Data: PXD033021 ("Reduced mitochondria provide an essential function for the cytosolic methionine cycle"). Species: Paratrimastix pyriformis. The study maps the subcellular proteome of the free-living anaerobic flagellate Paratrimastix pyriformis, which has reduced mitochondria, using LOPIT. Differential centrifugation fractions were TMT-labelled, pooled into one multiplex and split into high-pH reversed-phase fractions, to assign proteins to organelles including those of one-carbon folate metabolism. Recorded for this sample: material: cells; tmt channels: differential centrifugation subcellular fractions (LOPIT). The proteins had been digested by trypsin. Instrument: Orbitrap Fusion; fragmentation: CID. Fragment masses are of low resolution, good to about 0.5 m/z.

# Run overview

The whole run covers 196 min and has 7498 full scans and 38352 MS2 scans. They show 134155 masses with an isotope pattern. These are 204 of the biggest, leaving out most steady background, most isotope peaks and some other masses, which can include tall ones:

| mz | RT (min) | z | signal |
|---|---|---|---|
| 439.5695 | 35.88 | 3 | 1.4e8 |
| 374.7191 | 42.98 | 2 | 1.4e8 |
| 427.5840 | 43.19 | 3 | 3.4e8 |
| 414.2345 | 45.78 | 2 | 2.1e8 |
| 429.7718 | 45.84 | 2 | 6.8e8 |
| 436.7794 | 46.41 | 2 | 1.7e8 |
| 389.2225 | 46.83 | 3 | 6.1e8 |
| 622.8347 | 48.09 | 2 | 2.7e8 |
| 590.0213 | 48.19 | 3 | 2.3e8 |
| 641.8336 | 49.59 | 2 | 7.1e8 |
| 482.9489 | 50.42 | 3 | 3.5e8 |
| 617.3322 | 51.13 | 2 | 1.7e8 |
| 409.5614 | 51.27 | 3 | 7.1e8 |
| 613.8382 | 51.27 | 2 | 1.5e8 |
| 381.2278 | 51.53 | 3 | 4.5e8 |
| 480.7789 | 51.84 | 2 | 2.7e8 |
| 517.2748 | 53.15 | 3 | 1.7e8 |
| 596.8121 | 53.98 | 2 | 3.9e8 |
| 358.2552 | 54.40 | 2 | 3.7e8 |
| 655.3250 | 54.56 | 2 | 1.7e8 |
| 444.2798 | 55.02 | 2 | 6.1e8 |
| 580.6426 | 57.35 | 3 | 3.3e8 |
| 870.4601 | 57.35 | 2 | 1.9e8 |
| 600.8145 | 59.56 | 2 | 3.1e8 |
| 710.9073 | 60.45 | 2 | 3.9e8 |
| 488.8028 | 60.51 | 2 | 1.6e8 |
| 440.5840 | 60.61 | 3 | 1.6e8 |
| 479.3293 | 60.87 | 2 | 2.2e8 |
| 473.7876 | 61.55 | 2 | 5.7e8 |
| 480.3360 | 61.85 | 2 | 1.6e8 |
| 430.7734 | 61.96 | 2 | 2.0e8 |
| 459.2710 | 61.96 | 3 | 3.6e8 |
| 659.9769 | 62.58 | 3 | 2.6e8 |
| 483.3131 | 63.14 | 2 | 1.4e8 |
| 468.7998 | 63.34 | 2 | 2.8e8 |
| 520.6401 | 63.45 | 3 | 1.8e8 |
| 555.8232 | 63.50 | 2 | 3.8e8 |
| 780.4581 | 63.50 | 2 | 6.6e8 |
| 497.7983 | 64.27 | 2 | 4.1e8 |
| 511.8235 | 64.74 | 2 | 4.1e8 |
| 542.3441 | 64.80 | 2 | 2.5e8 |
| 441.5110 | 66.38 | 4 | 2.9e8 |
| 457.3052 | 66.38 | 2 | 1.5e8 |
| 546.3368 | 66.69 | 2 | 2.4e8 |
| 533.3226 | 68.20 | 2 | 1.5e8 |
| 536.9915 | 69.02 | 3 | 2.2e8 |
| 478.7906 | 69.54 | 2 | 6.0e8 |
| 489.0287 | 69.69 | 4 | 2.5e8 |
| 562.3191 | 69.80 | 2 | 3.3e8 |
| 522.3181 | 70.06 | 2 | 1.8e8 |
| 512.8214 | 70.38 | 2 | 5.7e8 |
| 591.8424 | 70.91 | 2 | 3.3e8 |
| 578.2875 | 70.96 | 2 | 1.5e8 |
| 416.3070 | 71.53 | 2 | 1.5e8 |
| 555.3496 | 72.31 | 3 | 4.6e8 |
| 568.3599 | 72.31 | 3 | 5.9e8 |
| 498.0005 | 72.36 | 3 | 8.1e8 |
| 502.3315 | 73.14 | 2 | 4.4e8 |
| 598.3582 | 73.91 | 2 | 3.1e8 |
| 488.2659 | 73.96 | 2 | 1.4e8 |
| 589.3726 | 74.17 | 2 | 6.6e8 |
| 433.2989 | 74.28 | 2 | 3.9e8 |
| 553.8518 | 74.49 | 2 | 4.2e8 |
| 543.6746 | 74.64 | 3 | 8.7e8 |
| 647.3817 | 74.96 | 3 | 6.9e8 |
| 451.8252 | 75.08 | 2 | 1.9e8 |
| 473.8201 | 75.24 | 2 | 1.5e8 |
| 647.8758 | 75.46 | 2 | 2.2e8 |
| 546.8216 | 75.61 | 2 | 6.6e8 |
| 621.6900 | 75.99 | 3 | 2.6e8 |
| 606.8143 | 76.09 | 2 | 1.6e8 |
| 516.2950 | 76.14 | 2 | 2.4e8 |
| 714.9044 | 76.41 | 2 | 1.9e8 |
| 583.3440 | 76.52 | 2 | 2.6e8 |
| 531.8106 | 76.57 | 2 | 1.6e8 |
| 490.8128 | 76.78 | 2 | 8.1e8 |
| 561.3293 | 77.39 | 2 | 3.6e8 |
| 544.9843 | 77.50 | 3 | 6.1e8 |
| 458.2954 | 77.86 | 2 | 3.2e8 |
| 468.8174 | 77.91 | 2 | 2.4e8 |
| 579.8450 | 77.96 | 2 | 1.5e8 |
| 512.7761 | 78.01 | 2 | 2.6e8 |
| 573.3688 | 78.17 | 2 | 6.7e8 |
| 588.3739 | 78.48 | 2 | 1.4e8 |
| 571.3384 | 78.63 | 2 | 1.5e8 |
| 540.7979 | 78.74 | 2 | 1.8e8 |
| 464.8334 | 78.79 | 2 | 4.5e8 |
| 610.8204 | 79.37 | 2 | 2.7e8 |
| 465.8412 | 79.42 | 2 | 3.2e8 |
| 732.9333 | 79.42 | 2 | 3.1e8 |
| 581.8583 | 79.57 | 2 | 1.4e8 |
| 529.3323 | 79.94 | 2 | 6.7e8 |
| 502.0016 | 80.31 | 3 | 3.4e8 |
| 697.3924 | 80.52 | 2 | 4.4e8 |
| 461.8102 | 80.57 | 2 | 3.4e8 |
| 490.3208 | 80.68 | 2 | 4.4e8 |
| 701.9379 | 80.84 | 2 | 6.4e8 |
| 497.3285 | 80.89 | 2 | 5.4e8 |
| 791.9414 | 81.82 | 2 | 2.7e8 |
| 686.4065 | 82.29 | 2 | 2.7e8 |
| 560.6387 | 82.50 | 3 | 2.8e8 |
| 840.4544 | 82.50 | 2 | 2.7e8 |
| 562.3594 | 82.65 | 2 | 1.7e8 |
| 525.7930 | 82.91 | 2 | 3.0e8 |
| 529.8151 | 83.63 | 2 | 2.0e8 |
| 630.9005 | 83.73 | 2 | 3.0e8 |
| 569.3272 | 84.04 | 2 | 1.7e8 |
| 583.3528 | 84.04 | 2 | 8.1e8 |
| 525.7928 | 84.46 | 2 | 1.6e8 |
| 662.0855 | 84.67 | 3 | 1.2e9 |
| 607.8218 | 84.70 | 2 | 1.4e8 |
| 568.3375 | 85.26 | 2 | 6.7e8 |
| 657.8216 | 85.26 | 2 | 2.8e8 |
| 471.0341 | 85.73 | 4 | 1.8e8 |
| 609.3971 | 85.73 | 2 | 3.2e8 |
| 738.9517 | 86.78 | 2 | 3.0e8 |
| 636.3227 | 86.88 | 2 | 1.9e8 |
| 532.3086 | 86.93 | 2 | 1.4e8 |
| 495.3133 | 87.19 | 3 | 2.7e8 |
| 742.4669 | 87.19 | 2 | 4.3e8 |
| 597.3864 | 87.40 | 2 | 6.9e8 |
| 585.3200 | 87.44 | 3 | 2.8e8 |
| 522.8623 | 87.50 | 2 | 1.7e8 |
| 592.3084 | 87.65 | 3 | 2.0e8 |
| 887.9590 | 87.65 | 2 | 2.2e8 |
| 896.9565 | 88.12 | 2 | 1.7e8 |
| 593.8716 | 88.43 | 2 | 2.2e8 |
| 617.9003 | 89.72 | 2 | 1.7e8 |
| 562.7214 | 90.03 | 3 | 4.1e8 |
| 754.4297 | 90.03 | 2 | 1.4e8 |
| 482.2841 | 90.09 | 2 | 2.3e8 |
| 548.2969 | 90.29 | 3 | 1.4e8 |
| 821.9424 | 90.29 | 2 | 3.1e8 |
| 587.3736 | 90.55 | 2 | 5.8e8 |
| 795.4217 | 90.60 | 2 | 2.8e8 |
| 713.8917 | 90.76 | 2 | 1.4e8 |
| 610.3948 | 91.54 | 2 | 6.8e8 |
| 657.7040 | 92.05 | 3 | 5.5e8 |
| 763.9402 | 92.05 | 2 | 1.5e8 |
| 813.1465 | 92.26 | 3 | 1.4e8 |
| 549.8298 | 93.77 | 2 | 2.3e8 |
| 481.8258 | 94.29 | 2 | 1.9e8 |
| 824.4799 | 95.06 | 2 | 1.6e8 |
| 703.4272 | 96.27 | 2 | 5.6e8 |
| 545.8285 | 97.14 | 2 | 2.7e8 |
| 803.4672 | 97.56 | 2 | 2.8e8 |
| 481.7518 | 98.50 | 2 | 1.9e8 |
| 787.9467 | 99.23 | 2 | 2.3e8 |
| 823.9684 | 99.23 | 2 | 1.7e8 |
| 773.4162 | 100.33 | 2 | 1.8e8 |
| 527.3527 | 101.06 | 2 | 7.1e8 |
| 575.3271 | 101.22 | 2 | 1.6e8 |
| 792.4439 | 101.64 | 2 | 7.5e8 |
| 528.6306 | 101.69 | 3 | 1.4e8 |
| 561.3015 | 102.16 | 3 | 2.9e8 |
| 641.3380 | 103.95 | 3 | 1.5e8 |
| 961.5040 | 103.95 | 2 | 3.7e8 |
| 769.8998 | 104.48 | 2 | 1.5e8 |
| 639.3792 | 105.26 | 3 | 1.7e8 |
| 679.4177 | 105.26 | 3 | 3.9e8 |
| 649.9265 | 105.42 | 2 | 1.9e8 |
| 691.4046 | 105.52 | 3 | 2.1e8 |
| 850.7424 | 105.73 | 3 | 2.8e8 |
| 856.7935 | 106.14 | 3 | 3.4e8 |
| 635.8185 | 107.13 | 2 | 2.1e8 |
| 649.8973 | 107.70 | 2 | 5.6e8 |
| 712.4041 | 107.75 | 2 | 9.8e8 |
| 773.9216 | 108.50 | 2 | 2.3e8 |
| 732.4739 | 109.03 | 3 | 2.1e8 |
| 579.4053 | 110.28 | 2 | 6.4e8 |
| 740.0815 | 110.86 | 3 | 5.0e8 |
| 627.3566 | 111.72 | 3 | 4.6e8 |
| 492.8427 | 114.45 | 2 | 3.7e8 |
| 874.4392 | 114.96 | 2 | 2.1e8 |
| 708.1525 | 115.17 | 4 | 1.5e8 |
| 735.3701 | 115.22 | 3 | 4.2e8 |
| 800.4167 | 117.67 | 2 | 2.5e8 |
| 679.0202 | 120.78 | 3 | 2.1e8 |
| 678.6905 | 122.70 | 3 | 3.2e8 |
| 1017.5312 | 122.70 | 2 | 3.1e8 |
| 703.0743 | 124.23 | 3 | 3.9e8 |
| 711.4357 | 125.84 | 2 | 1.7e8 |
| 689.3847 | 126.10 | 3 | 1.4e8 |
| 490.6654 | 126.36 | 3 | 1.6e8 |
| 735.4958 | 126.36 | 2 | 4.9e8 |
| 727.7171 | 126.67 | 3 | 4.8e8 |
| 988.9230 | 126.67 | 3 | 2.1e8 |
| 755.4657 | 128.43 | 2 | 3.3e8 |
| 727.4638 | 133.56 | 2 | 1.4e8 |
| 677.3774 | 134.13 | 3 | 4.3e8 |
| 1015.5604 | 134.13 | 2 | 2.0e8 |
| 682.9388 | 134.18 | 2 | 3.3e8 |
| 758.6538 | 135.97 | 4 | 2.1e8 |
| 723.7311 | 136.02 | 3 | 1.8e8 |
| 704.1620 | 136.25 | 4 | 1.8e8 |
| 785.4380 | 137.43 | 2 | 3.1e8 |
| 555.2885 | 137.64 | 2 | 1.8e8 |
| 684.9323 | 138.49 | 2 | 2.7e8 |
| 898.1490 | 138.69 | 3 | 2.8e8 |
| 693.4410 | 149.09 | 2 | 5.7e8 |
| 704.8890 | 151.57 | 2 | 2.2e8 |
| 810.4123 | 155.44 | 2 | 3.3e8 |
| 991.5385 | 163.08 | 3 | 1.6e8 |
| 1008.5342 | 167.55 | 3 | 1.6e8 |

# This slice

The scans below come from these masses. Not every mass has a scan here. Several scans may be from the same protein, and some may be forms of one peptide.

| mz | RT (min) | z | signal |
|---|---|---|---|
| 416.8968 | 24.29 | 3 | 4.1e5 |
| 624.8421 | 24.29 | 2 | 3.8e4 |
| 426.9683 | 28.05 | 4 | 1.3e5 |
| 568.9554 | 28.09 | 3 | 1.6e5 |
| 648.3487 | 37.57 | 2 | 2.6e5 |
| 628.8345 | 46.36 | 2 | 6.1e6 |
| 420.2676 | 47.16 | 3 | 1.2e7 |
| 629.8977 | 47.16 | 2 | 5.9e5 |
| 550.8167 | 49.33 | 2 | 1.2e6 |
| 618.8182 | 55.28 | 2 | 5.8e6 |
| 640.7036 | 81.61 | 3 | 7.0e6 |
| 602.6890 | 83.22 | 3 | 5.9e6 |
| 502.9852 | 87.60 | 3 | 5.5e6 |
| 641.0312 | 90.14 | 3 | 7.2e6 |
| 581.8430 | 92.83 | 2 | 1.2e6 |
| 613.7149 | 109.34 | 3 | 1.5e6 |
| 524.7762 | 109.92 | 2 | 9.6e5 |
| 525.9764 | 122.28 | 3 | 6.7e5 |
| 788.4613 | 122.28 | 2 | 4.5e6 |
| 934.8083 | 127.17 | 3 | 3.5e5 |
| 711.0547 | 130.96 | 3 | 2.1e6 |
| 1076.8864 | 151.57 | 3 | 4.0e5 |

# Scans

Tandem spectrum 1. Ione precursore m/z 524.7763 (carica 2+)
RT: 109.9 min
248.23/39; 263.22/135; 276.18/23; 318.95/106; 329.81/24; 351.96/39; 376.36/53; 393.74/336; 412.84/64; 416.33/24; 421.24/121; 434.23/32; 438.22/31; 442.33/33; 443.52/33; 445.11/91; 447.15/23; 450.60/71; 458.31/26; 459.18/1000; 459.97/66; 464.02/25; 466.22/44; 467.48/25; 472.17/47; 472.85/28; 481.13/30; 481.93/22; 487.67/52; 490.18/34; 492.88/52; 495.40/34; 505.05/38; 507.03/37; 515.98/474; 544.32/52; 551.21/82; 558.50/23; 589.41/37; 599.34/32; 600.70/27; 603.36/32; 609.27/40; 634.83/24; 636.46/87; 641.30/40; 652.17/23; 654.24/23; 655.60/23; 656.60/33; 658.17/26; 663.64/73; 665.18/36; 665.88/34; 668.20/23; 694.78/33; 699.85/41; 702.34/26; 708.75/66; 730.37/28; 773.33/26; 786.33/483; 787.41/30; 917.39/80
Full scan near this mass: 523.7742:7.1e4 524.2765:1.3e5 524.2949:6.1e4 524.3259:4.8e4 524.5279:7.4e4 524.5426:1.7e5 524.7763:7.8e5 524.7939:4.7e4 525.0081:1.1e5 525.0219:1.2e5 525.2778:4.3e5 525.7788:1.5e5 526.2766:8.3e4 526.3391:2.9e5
Top hit: unidentified

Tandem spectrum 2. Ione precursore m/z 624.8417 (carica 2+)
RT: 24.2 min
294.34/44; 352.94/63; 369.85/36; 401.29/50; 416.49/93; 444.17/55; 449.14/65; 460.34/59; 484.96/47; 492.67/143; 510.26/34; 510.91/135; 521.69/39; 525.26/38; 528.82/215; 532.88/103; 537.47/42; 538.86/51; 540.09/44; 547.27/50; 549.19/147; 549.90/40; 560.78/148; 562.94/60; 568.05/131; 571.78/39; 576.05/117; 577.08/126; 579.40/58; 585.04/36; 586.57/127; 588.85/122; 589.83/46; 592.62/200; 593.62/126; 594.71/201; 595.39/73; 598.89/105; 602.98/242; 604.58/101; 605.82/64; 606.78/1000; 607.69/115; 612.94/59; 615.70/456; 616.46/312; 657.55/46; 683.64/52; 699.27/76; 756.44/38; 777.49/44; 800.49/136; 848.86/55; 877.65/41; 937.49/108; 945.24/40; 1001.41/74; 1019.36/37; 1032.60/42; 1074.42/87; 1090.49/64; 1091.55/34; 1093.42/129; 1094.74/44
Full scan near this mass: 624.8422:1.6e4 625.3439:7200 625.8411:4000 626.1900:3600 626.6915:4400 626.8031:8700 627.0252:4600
Top hit: (tmt)-GNAGGLTHHR
Estimated probability: 99%
Protein: Large ribosomal subunit protein uL15 (PAPYR_1399, A0ABQ8UV06)
Interpreted peaks: 401.29 b2; 444.17 a3; 449.14 y3; 586.57 b5; 615.70 precursor-H2O++; 699.27 b6; 777.49 y7; 800.49 b7; 937.49 b8; 1074.42 b9

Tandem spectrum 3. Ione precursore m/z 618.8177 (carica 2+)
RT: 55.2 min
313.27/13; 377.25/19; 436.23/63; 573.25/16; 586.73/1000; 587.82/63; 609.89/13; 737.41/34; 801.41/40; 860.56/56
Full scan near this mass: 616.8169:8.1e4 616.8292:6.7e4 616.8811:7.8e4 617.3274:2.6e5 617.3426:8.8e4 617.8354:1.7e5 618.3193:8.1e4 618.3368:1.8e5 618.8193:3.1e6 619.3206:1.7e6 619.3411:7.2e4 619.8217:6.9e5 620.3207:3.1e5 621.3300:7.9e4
Top hit: (tmt)-M(ox)PVIDC(cam)TR
Estimated probability: 90%
Protein: Large ribosomal subunit protein uL15 (PAPYR_1399, A0ABQ8UV06)
Interpreted peaks: 377.25 b1; 436.23 y3; 801.41 b5; 860.56 y7

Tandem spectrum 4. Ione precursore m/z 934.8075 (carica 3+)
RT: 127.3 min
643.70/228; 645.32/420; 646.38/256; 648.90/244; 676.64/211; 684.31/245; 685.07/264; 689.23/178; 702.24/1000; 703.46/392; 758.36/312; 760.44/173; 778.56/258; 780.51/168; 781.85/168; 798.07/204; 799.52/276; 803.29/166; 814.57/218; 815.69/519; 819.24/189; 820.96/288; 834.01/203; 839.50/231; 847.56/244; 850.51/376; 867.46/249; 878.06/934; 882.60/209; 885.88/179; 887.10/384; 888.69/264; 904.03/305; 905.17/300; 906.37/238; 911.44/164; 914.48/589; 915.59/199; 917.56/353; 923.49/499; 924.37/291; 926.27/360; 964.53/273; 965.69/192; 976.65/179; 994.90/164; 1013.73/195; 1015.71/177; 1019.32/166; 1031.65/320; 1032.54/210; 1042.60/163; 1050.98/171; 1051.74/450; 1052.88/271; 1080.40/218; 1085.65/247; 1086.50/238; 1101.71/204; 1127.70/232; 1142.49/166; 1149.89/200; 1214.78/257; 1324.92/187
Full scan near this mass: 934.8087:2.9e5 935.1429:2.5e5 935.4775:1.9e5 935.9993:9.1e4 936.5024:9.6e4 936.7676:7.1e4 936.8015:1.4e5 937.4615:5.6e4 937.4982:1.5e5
Top hit: unidentified

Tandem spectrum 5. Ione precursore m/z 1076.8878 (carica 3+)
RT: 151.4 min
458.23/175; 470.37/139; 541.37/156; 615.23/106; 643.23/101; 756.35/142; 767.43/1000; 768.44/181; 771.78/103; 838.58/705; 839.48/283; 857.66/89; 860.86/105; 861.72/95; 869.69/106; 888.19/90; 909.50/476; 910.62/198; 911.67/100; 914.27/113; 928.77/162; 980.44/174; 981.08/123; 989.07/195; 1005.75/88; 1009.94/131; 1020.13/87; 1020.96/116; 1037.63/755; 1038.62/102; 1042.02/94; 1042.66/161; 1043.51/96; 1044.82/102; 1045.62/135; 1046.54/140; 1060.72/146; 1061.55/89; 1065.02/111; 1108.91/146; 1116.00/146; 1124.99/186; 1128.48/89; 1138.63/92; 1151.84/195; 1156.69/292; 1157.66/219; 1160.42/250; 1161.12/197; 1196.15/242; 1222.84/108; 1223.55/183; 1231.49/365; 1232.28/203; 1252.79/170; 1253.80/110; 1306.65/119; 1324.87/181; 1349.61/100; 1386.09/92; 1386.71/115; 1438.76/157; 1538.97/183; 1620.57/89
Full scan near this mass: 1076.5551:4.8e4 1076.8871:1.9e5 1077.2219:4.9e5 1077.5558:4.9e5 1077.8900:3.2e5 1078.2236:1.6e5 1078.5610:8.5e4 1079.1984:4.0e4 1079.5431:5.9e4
Top hit: (tmt)-AIDNLTANNPANC(cam)C(cam)AFGSAGAAAPLVGLLR
Estimated probability: 99%
Protein: Uncharacterized protein (PAPYR_4855, A0ABQ8UMS7)
Interpreted peaks: 458.23 y4; 643.23 b4; 756.35 b5; 767.43 y7; 768.44 y7 13C; 838.58 y8; 857.66 b6; 909.50 y9; 910.62 y9 13C; 1037.63 y11; 1038.62 y11 13C; 1042.66 b8; 1043.51 b8 13C; 1108.91 y12; 1124.99 b20++; 1138.63 b9-H2O; 1156.69 b9; 1157.66 b9 13C; 1160.42 b21++; 1196.15 b22++; 1222.84 b23-H2O++; 1231.49 b23++; 1252.79 y14; 1306.65 b11-H2O; 1324.87 b11; 1386.09 b26++; 1438.76 b12

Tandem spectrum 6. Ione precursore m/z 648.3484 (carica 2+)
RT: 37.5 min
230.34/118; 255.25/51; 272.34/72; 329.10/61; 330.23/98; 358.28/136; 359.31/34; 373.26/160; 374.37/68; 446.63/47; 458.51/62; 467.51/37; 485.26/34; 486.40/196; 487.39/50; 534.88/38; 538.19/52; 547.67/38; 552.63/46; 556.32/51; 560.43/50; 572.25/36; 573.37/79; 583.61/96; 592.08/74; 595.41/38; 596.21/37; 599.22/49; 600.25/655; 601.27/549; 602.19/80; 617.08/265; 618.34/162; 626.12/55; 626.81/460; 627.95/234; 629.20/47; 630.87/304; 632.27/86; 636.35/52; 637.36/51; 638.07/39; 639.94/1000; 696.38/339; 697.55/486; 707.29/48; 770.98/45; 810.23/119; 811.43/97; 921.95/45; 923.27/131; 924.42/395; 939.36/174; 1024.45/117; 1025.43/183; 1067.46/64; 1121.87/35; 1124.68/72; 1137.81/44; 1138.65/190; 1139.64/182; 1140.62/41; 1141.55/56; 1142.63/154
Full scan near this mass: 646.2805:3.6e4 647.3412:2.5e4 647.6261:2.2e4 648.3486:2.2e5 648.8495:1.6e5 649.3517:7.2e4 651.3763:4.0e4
Top hit: (tmt)-QQNPPETPR
Estimated probability: 99%
Protein: Transmembrane protein (PAPYR_3475, A0ABQ8UMN6)
Interpreted peaks: 255.25 y2-NH3; 272.34 y2; 330.23 a1; 358.28 b1; 359.31 b1 13C; 373.26 y3; 485.26 y4-NH3; 486.40 b2; 487.39 b2 13C; 572.25 a3; 599.22 y5; 600.25 b3; 696.38 y6; 697.55 b4; 810.23 y7; 923.27 b6; 1024.45 b7

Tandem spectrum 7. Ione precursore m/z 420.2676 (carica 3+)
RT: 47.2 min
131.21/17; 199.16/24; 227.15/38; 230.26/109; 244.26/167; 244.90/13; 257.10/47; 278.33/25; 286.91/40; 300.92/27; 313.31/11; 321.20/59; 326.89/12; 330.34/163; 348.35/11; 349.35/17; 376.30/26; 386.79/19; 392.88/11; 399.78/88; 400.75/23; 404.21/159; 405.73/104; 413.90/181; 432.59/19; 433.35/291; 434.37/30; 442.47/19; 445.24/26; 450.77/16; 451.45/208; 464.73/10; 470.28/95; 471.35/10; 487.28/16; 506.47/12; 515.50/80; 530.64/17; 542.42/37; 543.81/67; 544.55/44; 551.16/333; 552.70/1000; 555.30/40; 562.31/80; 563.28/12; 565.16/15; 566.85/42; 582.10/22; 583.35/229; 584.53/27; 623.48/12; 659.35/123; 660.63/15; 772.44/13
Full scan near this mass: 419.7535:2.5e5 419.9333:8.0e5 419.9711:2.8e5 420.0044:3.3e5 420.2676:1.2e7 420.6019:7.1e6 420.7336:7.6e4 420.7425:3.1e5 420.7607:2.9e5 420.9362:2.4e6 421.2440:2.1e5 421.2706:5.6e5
Top hit: (tmt)-TRIPEGK(tmt)
Estimated probability: 99%
Protein: Large ribosomal subunit protein uL15 (PAPYR_1399, A0ABQ8UV06)
Interpreted peaks: 244.26 b2++; 300.92 b3++; 321.20 y4-H2O++; 330.34 y4++; 376.30 y1; 413.90 b5++; 433.35 y2; 434.37 y2 13C; 470.28 b2-NH3; 471.35 b2-NH3 13C; 562.31 y3; 563.28 y3 13C; 583.35 b3-NH3; 584.53 b3-NH3 13C; 659.35 y4

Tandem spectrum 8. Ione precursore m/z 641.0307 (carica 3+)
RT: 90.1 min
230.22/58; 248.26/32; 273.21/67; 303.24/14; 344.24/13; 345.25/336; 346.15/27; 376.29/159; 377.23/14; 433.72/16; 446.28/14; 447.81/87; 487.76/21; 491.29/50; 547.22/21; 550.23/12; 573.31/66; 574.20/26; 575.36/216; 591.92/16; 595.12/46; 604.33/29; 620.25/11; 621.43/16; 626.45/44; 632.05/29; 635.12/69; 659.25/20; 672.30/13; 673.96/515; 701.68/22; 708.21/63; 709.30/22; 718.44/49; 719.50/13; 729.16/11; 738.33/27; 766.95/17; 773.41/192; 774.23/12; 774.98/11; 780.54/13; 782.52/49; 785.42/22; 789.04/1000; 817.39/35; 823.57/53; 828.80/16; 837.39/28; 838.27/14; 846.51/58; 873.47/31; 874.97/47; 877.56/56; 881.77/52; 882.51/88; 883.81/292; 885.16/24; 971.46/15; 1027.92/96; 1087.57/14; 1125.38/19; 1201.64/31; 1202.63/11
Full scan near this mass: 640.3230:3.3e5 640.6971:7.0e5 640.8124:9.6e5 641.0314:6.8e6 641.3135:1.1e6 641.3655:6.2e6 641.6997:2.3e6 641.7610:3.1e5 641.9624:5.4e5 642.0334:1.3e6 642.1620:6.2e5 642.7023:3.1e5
Top hit: (tmt)-N(deam)TEYRPIVNIDK(tmt)
Estimated probability: 99%
Protein: Large ribosomal subunit protein uL15 (PAPYR_1399, A0ABQ8UV06)
Interpreted peaks: 345.25 b1; 376.29 y1; 377.23 y1 13C; 446.28 b2; 447.81 b5++; 491.29 y2; 575.36 b3; 604.33 y3; 673.96 y9++; 718.44 y4; 719.50 y4 13C; 773.41 b11++; 789.04 y11++; 817.39 y5

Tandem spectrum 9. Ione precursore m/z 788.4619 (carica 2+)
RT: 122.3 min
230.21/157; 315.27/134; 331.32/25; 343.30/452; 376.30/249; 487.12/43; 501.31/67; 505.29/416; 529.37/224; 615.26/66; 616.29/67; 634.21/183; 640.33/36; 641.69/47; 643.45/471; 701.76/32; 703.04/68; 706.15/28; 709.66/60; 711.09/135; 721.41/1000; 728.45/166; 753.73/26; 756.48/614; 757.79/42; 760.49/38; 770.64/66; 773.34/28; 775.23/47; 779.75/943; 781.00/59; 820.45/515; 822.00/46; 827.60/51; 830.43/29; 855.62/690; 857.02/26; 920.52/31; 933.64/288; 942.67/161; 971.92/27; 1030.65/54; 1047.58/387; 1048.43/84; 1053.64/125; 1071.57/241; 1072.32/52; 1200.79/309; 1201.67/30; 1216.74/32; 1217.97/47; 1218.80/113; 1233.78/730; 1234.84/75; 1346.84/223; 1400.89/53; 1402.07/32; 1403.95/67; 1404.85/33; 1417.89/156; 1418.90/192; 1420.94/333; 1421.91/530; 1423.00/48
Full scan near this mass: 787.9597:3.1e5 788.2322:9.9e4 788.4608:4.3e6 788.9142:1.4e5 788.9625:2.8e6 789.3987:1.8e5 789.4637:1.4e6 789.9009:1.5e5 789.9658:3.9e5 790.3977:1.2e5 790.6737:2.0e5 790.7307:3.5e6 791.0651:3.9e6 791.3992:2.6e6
Top hit: (tmt)-LWNLVSEQ(deam)K(tmt)
Estimated probability: 99%
Protein: Large ribosomal subunit protein uL15 (PAPYR_1399, A0ABQ8UV06)
Interpreted peaks: 315.27 a1; 343.30 b1; 376.30 y1; 501.31 a2; 505.29 y2; 529.37 b2; 616.29 y3-H2O; 634.21 y3; 643.45 b3; 721.41 y4; 728.45 a4; 756.48 b4; 779.75 precursor-H2O++; 820.45 y5; 827.60 a5; 855.62 b5; 933.64 y6; 942.67 b6; 1030.65 y7-NH3; 1047.58 y7; 1048.43 y7 13C; 1053.64 b7-H2O; 1071.57 b7; 1200.79 b8; 1201.67 b8 13C; 1216.74 y8-NH3; 1233.78 y8; 1234.84 y8 13C

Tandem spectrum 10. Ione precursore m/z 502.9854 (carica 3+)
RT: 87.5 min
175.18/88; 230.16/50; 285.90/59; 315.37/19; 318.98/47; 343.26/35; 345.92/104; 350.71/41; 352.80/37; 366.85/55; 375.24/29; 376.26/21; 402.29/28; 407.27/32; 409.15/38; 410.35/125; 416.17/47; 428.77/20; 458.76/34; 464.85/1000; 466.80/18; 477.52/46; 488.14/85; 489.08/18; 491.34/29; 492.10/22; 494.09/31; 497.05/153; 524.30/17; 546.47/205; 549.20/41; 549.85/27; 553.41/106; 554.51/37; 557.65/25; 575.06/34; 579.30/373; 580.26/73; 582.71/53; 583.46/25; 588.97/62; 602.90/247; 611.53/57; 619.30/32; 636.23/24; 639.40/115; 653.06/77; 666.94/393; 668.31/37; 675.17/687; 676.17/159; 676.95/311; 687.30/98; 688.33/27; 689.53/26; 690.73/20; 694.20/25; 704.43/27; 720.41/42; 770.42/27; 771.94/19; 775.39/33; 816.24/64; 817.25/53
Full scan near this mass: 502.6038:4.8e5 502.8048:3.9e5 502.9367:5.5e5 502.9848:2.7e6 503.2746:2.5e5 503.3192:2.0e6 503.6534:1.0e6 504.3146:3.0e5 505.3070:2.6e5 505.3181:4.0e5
Top hit: (tmt)-LK(tmt)LDYLQR
Estimated probability: 95%
Protein: Transmembrane protein (PAPYR_3475, A0ABQ8UMN6)
Interpreted peaks: 175.18 y1; 343.26 b1; 416.17 y3; 464.85 b4++; 497.05 precursor-H2O+++; 546.47 b5++; 579.30 y4; 580.26 y4 13C; 602.90 b6++; 666.94 b7++

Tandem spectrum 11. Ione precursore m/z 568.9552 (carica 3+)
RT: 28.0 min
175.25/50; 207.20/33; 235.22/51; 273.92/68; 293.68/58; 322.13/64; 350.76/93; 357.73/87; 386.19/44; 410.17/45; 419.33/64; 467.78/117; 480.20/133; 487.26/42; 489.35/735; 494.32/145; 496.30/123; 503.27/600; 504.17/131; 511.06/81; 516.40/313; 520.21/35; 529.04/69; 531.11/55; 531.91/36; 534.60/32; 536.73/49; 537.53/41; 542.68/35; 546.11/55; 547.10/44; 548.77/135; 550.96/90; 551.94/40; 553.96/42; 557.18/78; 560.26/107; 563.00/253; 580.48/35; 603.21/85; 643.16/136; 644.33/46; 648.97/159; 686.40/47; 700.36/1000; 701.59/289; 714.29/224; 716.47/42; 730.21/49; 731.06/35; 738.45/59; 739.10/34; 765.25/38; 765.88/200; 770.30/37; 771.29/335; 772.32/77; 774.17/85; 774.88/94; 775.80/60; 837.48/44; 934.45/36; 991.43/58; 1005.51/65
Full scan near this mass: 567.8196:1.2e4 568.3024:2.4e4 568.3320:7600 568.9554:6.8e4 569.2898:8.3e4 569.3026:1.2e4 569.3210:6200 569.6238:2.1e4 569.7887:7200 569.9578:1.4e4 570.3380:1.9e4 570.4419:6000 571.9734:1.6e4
Top hit: (tmt)-GGGAGGGAGPHPGHYAR
Estimated probability: 99%
Protein: C2 domain-containing protein (PAPYR_2317, A0ABQ8UT69)
Interpreted peaks: 350.76 y6++; 357.73 b8++; 386.19 b9++; 467.78 y8++; 494.32 b11-H2O++; 496.30 y9++; 503.27 b11++; 511.06 b16+++ or b5-H2O; 546.11 y4; 560.26 y11++; 563.00 precursor-H2O+++; 603.21 y5; 643.16 b7; 644.33 b7 13C; 648.97 b14++; 700.36 y6; 714.29 b8; 730.21 b15++; 765.88 b16++; 771.29 b9; 772.32 b9 13C; 837.48 y7; 934.45 y8; 991.43 y9; 1005.51 b11

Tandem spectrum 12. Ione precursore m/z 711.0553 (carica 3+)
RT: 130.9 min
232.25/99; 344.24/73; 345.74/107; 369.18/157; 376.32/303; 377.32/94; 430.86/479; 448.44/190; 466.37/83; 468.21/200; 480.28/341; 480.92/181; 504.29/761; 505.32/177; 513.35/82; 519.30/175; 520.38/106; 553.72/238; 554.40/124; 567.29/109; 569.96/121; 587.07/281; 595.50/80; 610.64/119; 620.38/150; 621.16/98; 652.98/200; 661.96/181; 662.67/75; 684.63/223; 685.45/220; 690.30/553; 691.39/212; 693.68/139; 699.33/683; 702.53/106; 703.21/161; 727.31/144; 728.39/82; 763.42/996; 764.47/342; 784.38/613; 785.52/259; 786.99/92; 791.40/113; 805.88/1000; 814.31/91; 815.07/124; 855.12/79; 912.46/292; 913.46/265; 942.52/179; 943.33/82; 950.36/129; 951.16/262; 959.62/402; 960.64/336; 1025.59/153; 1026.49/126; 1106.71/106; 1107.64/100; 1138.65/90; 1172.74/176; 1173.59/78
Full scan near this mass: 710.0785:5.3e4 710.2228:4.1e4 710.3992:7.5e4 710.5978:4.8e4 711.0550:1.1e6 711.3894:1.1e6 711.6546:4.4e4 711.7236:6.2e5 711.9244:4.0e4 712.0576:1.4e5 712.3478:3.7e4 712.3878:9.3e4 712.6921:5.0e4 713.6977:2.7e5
Top hit: (tmt)-FAAPFPVFLQGC(cam)VVHGR
Estimated probability: 99%
Protein: Large ribosomal subunit protein uL15 (PAPYR_1399, A0ABQ8UV06)
Interpreted peaks: 232.25 y2; 369.18 y3; 430.86 b6++; 468.21 y4; 480.28 b7++; 513.35 y9++; 519.30 b3; 553.72 b8++; 567.29 y5; 587.07 y10++; 610.64 b9++; 703.21 b11++; 727.31 y6; 728.39 y6 13C; 763.42 b5; 764.47 b5 13C; 784.38 y7; 785.52 y7 13C; 912.46 y8; 959.62 b7; 1025.59 y9; 1026.49 y9 13C; 1106.71 b8; 1172.74 y10; 1173.59 y10 13C

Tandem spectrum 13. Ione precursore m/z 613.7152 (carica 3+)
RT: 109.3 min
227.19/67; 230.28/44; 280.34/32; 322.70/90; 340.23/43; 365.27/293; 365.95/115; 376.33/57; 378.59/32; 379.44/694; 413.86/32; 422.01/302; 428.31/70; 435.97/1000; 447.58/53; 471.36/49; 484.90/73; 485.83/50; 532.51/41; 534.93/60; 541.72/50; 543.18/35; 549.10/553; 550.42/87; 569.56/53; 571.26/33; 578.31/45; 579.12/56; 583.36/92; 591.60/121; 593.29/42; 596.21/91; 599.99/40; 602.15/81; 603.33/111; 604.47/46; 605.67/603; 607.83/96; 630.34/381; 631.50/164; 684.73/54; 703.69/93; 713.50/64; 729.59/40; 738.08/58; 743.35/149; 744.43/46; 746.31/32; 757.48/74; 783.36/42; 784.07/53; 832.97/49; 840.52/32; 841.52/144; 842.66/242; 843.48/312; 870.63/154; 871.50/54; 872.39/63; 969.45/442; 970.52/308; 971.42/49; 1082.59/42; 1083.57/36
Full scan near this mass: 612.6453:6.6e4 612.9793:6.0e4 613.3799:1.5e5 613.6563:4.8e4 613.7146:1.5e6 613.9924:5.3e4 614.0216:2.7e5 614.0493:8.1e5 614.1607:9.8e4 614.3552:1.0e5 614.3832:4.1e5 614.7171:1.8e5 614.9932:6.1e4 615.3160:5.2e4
Top hit: (tmt)-K(tmt)GLLPEIPVC(cam)VR
Estimated probability: 99%
Protein: Large ribosomal subunit protein uL15 (PAPYR_1399, A0ABQ8UV06)
Interpreted peaks: 322.70 b2++; 379.44 b3++; 435.97 b4++; 541.72 y9++; 549.10 b6++; 605.67 b7++; 607.83 precursor-H2O+++; 630.34 y5; 631.50 y5 13C; 703.69 b9++; 729.59 a3; 743.35 y6; 744.43 y6 13C; 757.48 b3; 832.97 b11++; 842.66 a4; 870.63 b4; 871.50 b4 13C; 872.39 y7; 969.45 y8; 970.52 y8 13C; 1082.59 y9; 1083.57 y9 13C

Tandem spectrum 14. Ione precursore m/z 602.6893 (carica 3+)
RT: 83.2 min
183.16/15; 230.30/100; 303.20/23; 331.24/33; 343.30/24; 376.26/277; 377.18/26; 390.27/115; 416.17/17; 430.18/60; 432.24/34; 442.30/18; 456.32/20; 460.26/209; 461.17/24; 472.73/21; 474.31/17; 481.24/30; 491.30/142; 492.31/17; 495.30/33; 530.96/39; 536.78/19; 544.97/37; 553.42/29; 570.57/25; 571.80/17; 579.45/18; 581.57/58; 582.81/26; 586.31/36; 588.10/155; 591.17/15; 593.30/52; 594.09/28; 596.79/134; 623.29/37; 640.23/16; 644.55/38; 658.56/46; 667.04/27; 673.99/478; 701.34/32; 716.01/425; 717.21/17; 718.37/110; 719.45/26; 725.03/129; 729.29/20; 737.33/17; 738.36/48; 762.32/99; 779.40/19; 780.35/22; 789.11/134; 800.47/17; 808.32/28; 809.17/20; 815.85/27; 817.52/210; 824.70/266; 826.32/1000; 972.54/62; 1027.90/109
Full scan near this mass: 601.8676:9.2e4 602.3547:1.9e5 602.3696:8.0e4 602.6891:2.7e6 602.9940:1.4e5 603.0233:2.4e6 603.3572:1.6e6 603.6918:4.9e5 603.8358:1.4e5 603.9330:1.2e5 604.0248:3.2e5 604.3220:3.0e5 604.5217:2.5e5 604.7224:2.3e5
Against scan 8, the neutral mass is about 115.02 Da lighter. Recurring here: that scan's y1, y2, y4, y5 and y9++. Shifted by that mass, divided by the ion's charge: that scan's b2 to 331.24 (b1 here), b3 to 460.26 (b2 here), b5++ to 390.27 (b4++ here), b11++ to 716.01 (b10++ here).
Top hit: (tmt)-TEYRPIVNIDK(tmt)
Estimated probability: 99%
Protein: Large ribosomal subunit protein uL15 (PAPYR_1399, A0ABQ8UV06)
Interpreted peaks: 331.24 b1; 376.26 y1; 377.18 y1 13C; 390.27 b4++; 432.24 a2; 460.26 b2; 461.17 b2 13C; 491.30 y2; 492.31 y2 13C; 495.30 b6++; 544.97 b7++; 586.31 y3-H2O; 596.79 precursor-H2O+++; 623.29 b3; 658.56 b9++; 673.99 y9++; 716.01 b10++; 718.37 y4; 719.45 y4 13C; 738.36 y10++; 762.32 b4-NH3; 779.40 b4; 817.52 y5; 972.54 b6-NH3

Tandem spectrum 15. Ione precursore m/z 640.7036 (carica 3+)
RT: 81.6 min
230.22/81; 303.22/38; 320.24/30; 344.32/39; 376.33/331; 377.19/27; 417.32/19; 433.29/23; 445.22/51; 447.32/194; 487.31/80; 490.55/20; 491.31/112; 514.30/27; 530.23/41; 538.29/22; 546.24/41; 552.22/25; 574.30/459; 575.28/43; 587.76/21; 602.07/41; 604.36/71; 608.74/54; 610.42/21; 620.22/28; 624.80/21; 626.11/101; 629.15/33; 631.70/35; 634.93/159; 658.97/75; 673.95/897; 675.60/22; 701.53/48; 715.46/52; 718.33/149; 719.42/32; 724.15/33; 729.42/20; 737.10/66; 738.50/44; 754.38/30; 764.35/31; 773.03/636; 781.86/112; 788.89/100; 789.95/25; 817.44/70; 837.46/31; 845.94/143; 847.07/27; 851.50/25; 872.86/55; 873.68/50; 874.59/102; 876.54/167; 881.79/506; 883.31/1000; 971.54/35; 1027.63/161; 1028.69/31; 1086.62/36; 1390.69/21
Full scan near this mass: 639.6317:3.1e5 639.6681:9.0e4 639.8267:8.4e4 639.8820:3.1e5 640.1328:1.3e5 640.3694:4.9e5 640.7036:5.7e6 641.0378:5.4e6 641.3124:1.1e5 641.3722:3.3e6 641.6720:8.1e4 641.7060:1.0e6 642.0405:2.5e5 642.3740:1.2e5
Compared with scan 8, the neutral mass is about 0.98 Da lighter. Recurring here: scan 8's b11++, y1, y2, y3, y4, y5, y9++ and y11++.
Top hit: (tmt)-NTEYRPIVNIDK(tmt)
Estimated probability: 99%
Protein: Large ribosomal subunit protein uL15 (PAPYR_1399, A0ABQ8UV06)
Interpreted peaks: 344.32 b1; 376.33 y1; 377.19 y1 13C; 417.32 a2; 445.22 b2; 447.32 b5++; 491.31 y2; 514.30 y7++; 546.24 a3; 552.22 b7++; 574.30 b3; 575.28 b3 13C; 602.07 b8++; 604.36 y3; 634.93 precursor-H2O+++; 658.97 b9++; 673.95 y9++; 715.46 b10++; 718.33 y4; 738.50 y10++; 773.03 b11++; 788.89 y11++; 817.44 y5; 876.54 b5-NH3; 1027.63 y7; 1028.69 y7 13C

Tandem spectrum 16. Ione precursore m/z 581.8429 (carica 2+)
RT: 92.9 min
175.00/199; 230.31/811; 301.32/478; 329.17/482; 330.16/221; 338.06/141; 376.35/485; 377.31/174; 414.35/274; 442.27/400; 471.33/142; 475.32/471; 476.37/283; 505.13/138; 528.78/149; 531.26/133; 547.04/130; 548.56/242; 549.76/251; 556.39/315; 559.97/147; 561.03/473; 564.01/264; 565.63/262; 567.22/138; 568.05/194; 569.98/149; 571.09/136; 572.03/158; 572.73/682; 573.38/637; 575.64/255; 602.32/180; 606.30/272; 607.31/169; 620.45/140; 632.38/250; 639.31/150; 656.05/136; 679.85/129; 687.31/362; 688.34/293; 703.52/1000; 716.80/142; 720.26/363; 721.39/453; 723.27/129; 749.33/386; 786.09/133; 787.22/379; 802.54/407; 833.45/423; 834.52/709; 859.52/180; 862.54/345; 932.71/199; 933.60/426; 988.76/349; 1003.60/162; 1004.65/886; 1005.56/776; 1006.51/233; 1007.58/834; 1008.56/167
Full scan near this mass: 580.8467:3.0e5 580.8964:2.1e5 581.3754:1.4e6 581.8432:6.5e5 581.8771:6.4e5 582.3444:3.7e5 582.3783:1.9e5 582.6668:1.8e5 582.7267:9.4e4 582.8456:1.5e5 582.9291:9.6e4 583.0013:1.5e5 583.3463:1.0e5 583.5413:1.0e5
Top hit: (tmt)-ALFAAVGER
Estimated probability: 99%
Protein: Uncharacterized protein (PAPYR_9527, A0ABQ8U845)
Interpreted peaks: 175.00 y1; 301.32 b1; 414.35 b2; 531.26 y5; 572.73 precursor-H2O++; 602.32 y6; 632.38 b4; 703.52 b5; 749.33 y7; 802.54 b6; 859.52 b7; 862.54 y8; 988.76 b8

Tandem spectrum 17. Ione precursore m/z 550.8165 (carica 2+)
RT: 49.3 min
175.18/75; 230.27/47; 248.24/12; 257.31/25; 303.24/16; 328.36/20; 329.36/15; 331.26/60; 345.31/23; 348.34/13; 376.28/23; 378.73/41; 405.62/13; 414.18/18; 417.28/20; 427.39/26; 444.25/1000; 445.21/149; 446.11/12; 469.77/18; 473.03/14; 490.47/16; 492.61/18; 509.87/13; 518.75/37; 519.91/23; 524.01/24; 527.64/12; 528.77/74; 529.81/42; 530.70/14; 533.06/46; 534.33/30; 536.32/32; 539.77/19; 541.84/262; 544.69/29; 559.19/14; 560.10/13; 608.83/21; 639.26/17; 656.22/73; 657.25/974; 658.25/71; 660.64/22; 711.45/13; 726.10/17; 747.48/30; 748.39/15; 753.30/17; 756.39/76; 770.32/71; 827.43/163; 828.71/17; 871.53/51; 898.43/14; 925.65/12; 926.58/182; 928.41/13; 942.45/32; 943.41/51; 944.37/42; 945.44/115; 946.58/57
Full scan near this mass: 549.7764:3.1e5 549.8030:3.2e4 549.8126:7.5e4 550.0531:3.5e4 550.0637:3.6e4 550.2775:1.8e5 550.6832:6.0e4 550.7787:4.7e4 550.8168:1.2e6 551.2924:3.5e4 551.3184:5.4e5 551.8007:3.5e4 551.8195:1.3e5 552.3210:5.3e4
Top hit: (tmt)-TNPDVAVR
Estimated probability: 99%
Protein: Uncharacterized protein (PAPYR_4855, A0ABQ8UMS7)
Interpreted peaks: 175.18 y1; 331.26 b1; 345.31 y3; 417.28 a2; 444.25 y4; 541.84 precursor-H2O++; 656.22 y6; 657.25 b4; 658.25 b4 13C; 756.39 b5; 770.32 y7; 827.43 b6; 926.58 b7

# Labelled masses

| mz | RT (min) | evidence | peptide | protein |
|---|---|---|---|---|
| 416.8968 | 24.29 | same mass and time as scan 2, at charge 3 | (tmt)-GNAGGLTHHR | Large ribosomal subunit protein uL15 (A0ABQ8UV06) |
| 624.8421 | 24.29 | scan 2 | (tmt)-GNAGGLTHHR | Large ribosomal subunit protein uL15 (A0ABQ8UV06) |
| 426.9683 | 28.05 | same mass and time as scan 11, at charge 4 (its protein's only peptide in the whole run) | (tmt)-GGGAGGGAGPHPGHYAR | C2 domain-containing protein (A0ABQ8UT69) (rests on one peptide) |
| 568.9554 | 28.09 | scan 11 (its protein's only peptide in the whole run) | (tmt)-GGGAGGGAGPHPGHYAR | C2 domain-containing protein (A0ABQ8UT69) (rests on one peptide) |
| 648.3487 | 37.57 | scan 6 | (tmt)-QQNPPETPR | Transmembrane protein (A0ABQ8UMN6) |
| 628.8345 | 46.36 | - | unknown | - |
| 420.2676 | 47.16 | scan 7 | (tmt)-TRIPEGK(tmt) | Large ribosomal subunit protein uL15 (A0ABQ8UV06) |
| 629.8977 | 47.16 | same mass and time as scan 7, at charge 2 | (tmt)-TRIPEGK(tmt) | Large ribosomal subunit protein uL15 (A0ABQ8UV06) |
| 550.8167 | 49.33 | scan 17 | (tmt)-TNPDVAVR | Uncharacterized protein (A0ABQ8UMS7) |
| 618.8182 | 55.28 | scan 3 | (tmt)-M(ox)PVIDC(cam)TR | Large ribosomal subunit protein uL15 (A0ABQ8UV06) |
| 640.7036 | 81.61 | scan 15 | (tmt)-NTEYRPIVNIDK(tmt) | Large ribosomal subunit protein uL15 (A0ABQ8UV06) |
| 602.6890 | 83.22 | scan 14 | (tmt)-TEYRPIVNIDK(tmt) | Large ribosomal subunit protein uL15 (A0ABQ8UV06) |
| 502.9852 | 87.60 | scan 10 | (tmt)-LK(tmt)LDYLQR | Transmembrane protein (A0ABQ8UMN6) |
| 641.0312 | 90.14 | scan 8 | (tmt)-N(deam)TEYRPIVNIDK(tmt) | Large ribosomal subunit protein uL15 (A0ABQ8UV06) |
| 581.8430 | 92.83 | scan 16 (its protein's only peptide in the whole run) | (tmt)-ALFAAVGER | Uncharacterized protein (A0ABQ8U845) (rests on one peptide) |
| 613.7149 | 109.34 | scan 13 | (tmt)-K(tmt)GLLPEIPVC(cam)VR | Large ribosomal subunit protein uL15 (A0ABQ8UV06) |
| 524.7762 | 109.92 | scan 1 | unknown | - |
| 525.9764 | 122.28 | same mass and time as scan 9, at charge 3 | (tmt)-LWNLVSEQ(deam)K(tmt) | Large ribosomal subunit protein uL15 (A0ABQ8UV06) |
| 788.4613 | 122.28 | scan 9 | (tmt)-LWNLVSEQ(deam)K(tmt) | Large ribosomal subunit protein uL15 (A0ABQ8UV06) |
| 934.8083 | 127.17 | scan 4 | unknown | - |
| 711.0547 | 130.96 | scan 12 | (tmt)-FAAPFPVFLQGC(cam)VVHGR | Large ribosomal subunit protein uL15 (A0ABQ8UV06) |
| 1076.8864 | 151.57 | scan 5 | (tmt)-AIDNLTANNPANC(cam)C(cam)AFGSAGAAAPLVGLLR | Uncharacterized protein (A0ABQ8UMS7) |

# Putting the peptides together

- Scans 2, 3, 7, 8, 9, 12, 13, 14 and 15: 8 peptides of Large ribosomal subunit protein uL15 (PAPYR_1399, A0ABQ8UV06). These scans cover residues 35-51, 189-198, 222-242, 244-258 and 267-278 of its 315 residues.
- Scans 5 and 17: 2 peptides of Uncharacterized protein (PAPYR_4855, A0ABQ8UMS7). These scans cover residues 226-233 and 382-411 of its 1039 residues.
- Scans 6 and 10: 2 peptides of Transmembrane protein (PAPYR_3475, A0ABQ8UMN6). These scans cover residues 90-98 and 165-172 of its 328 residues.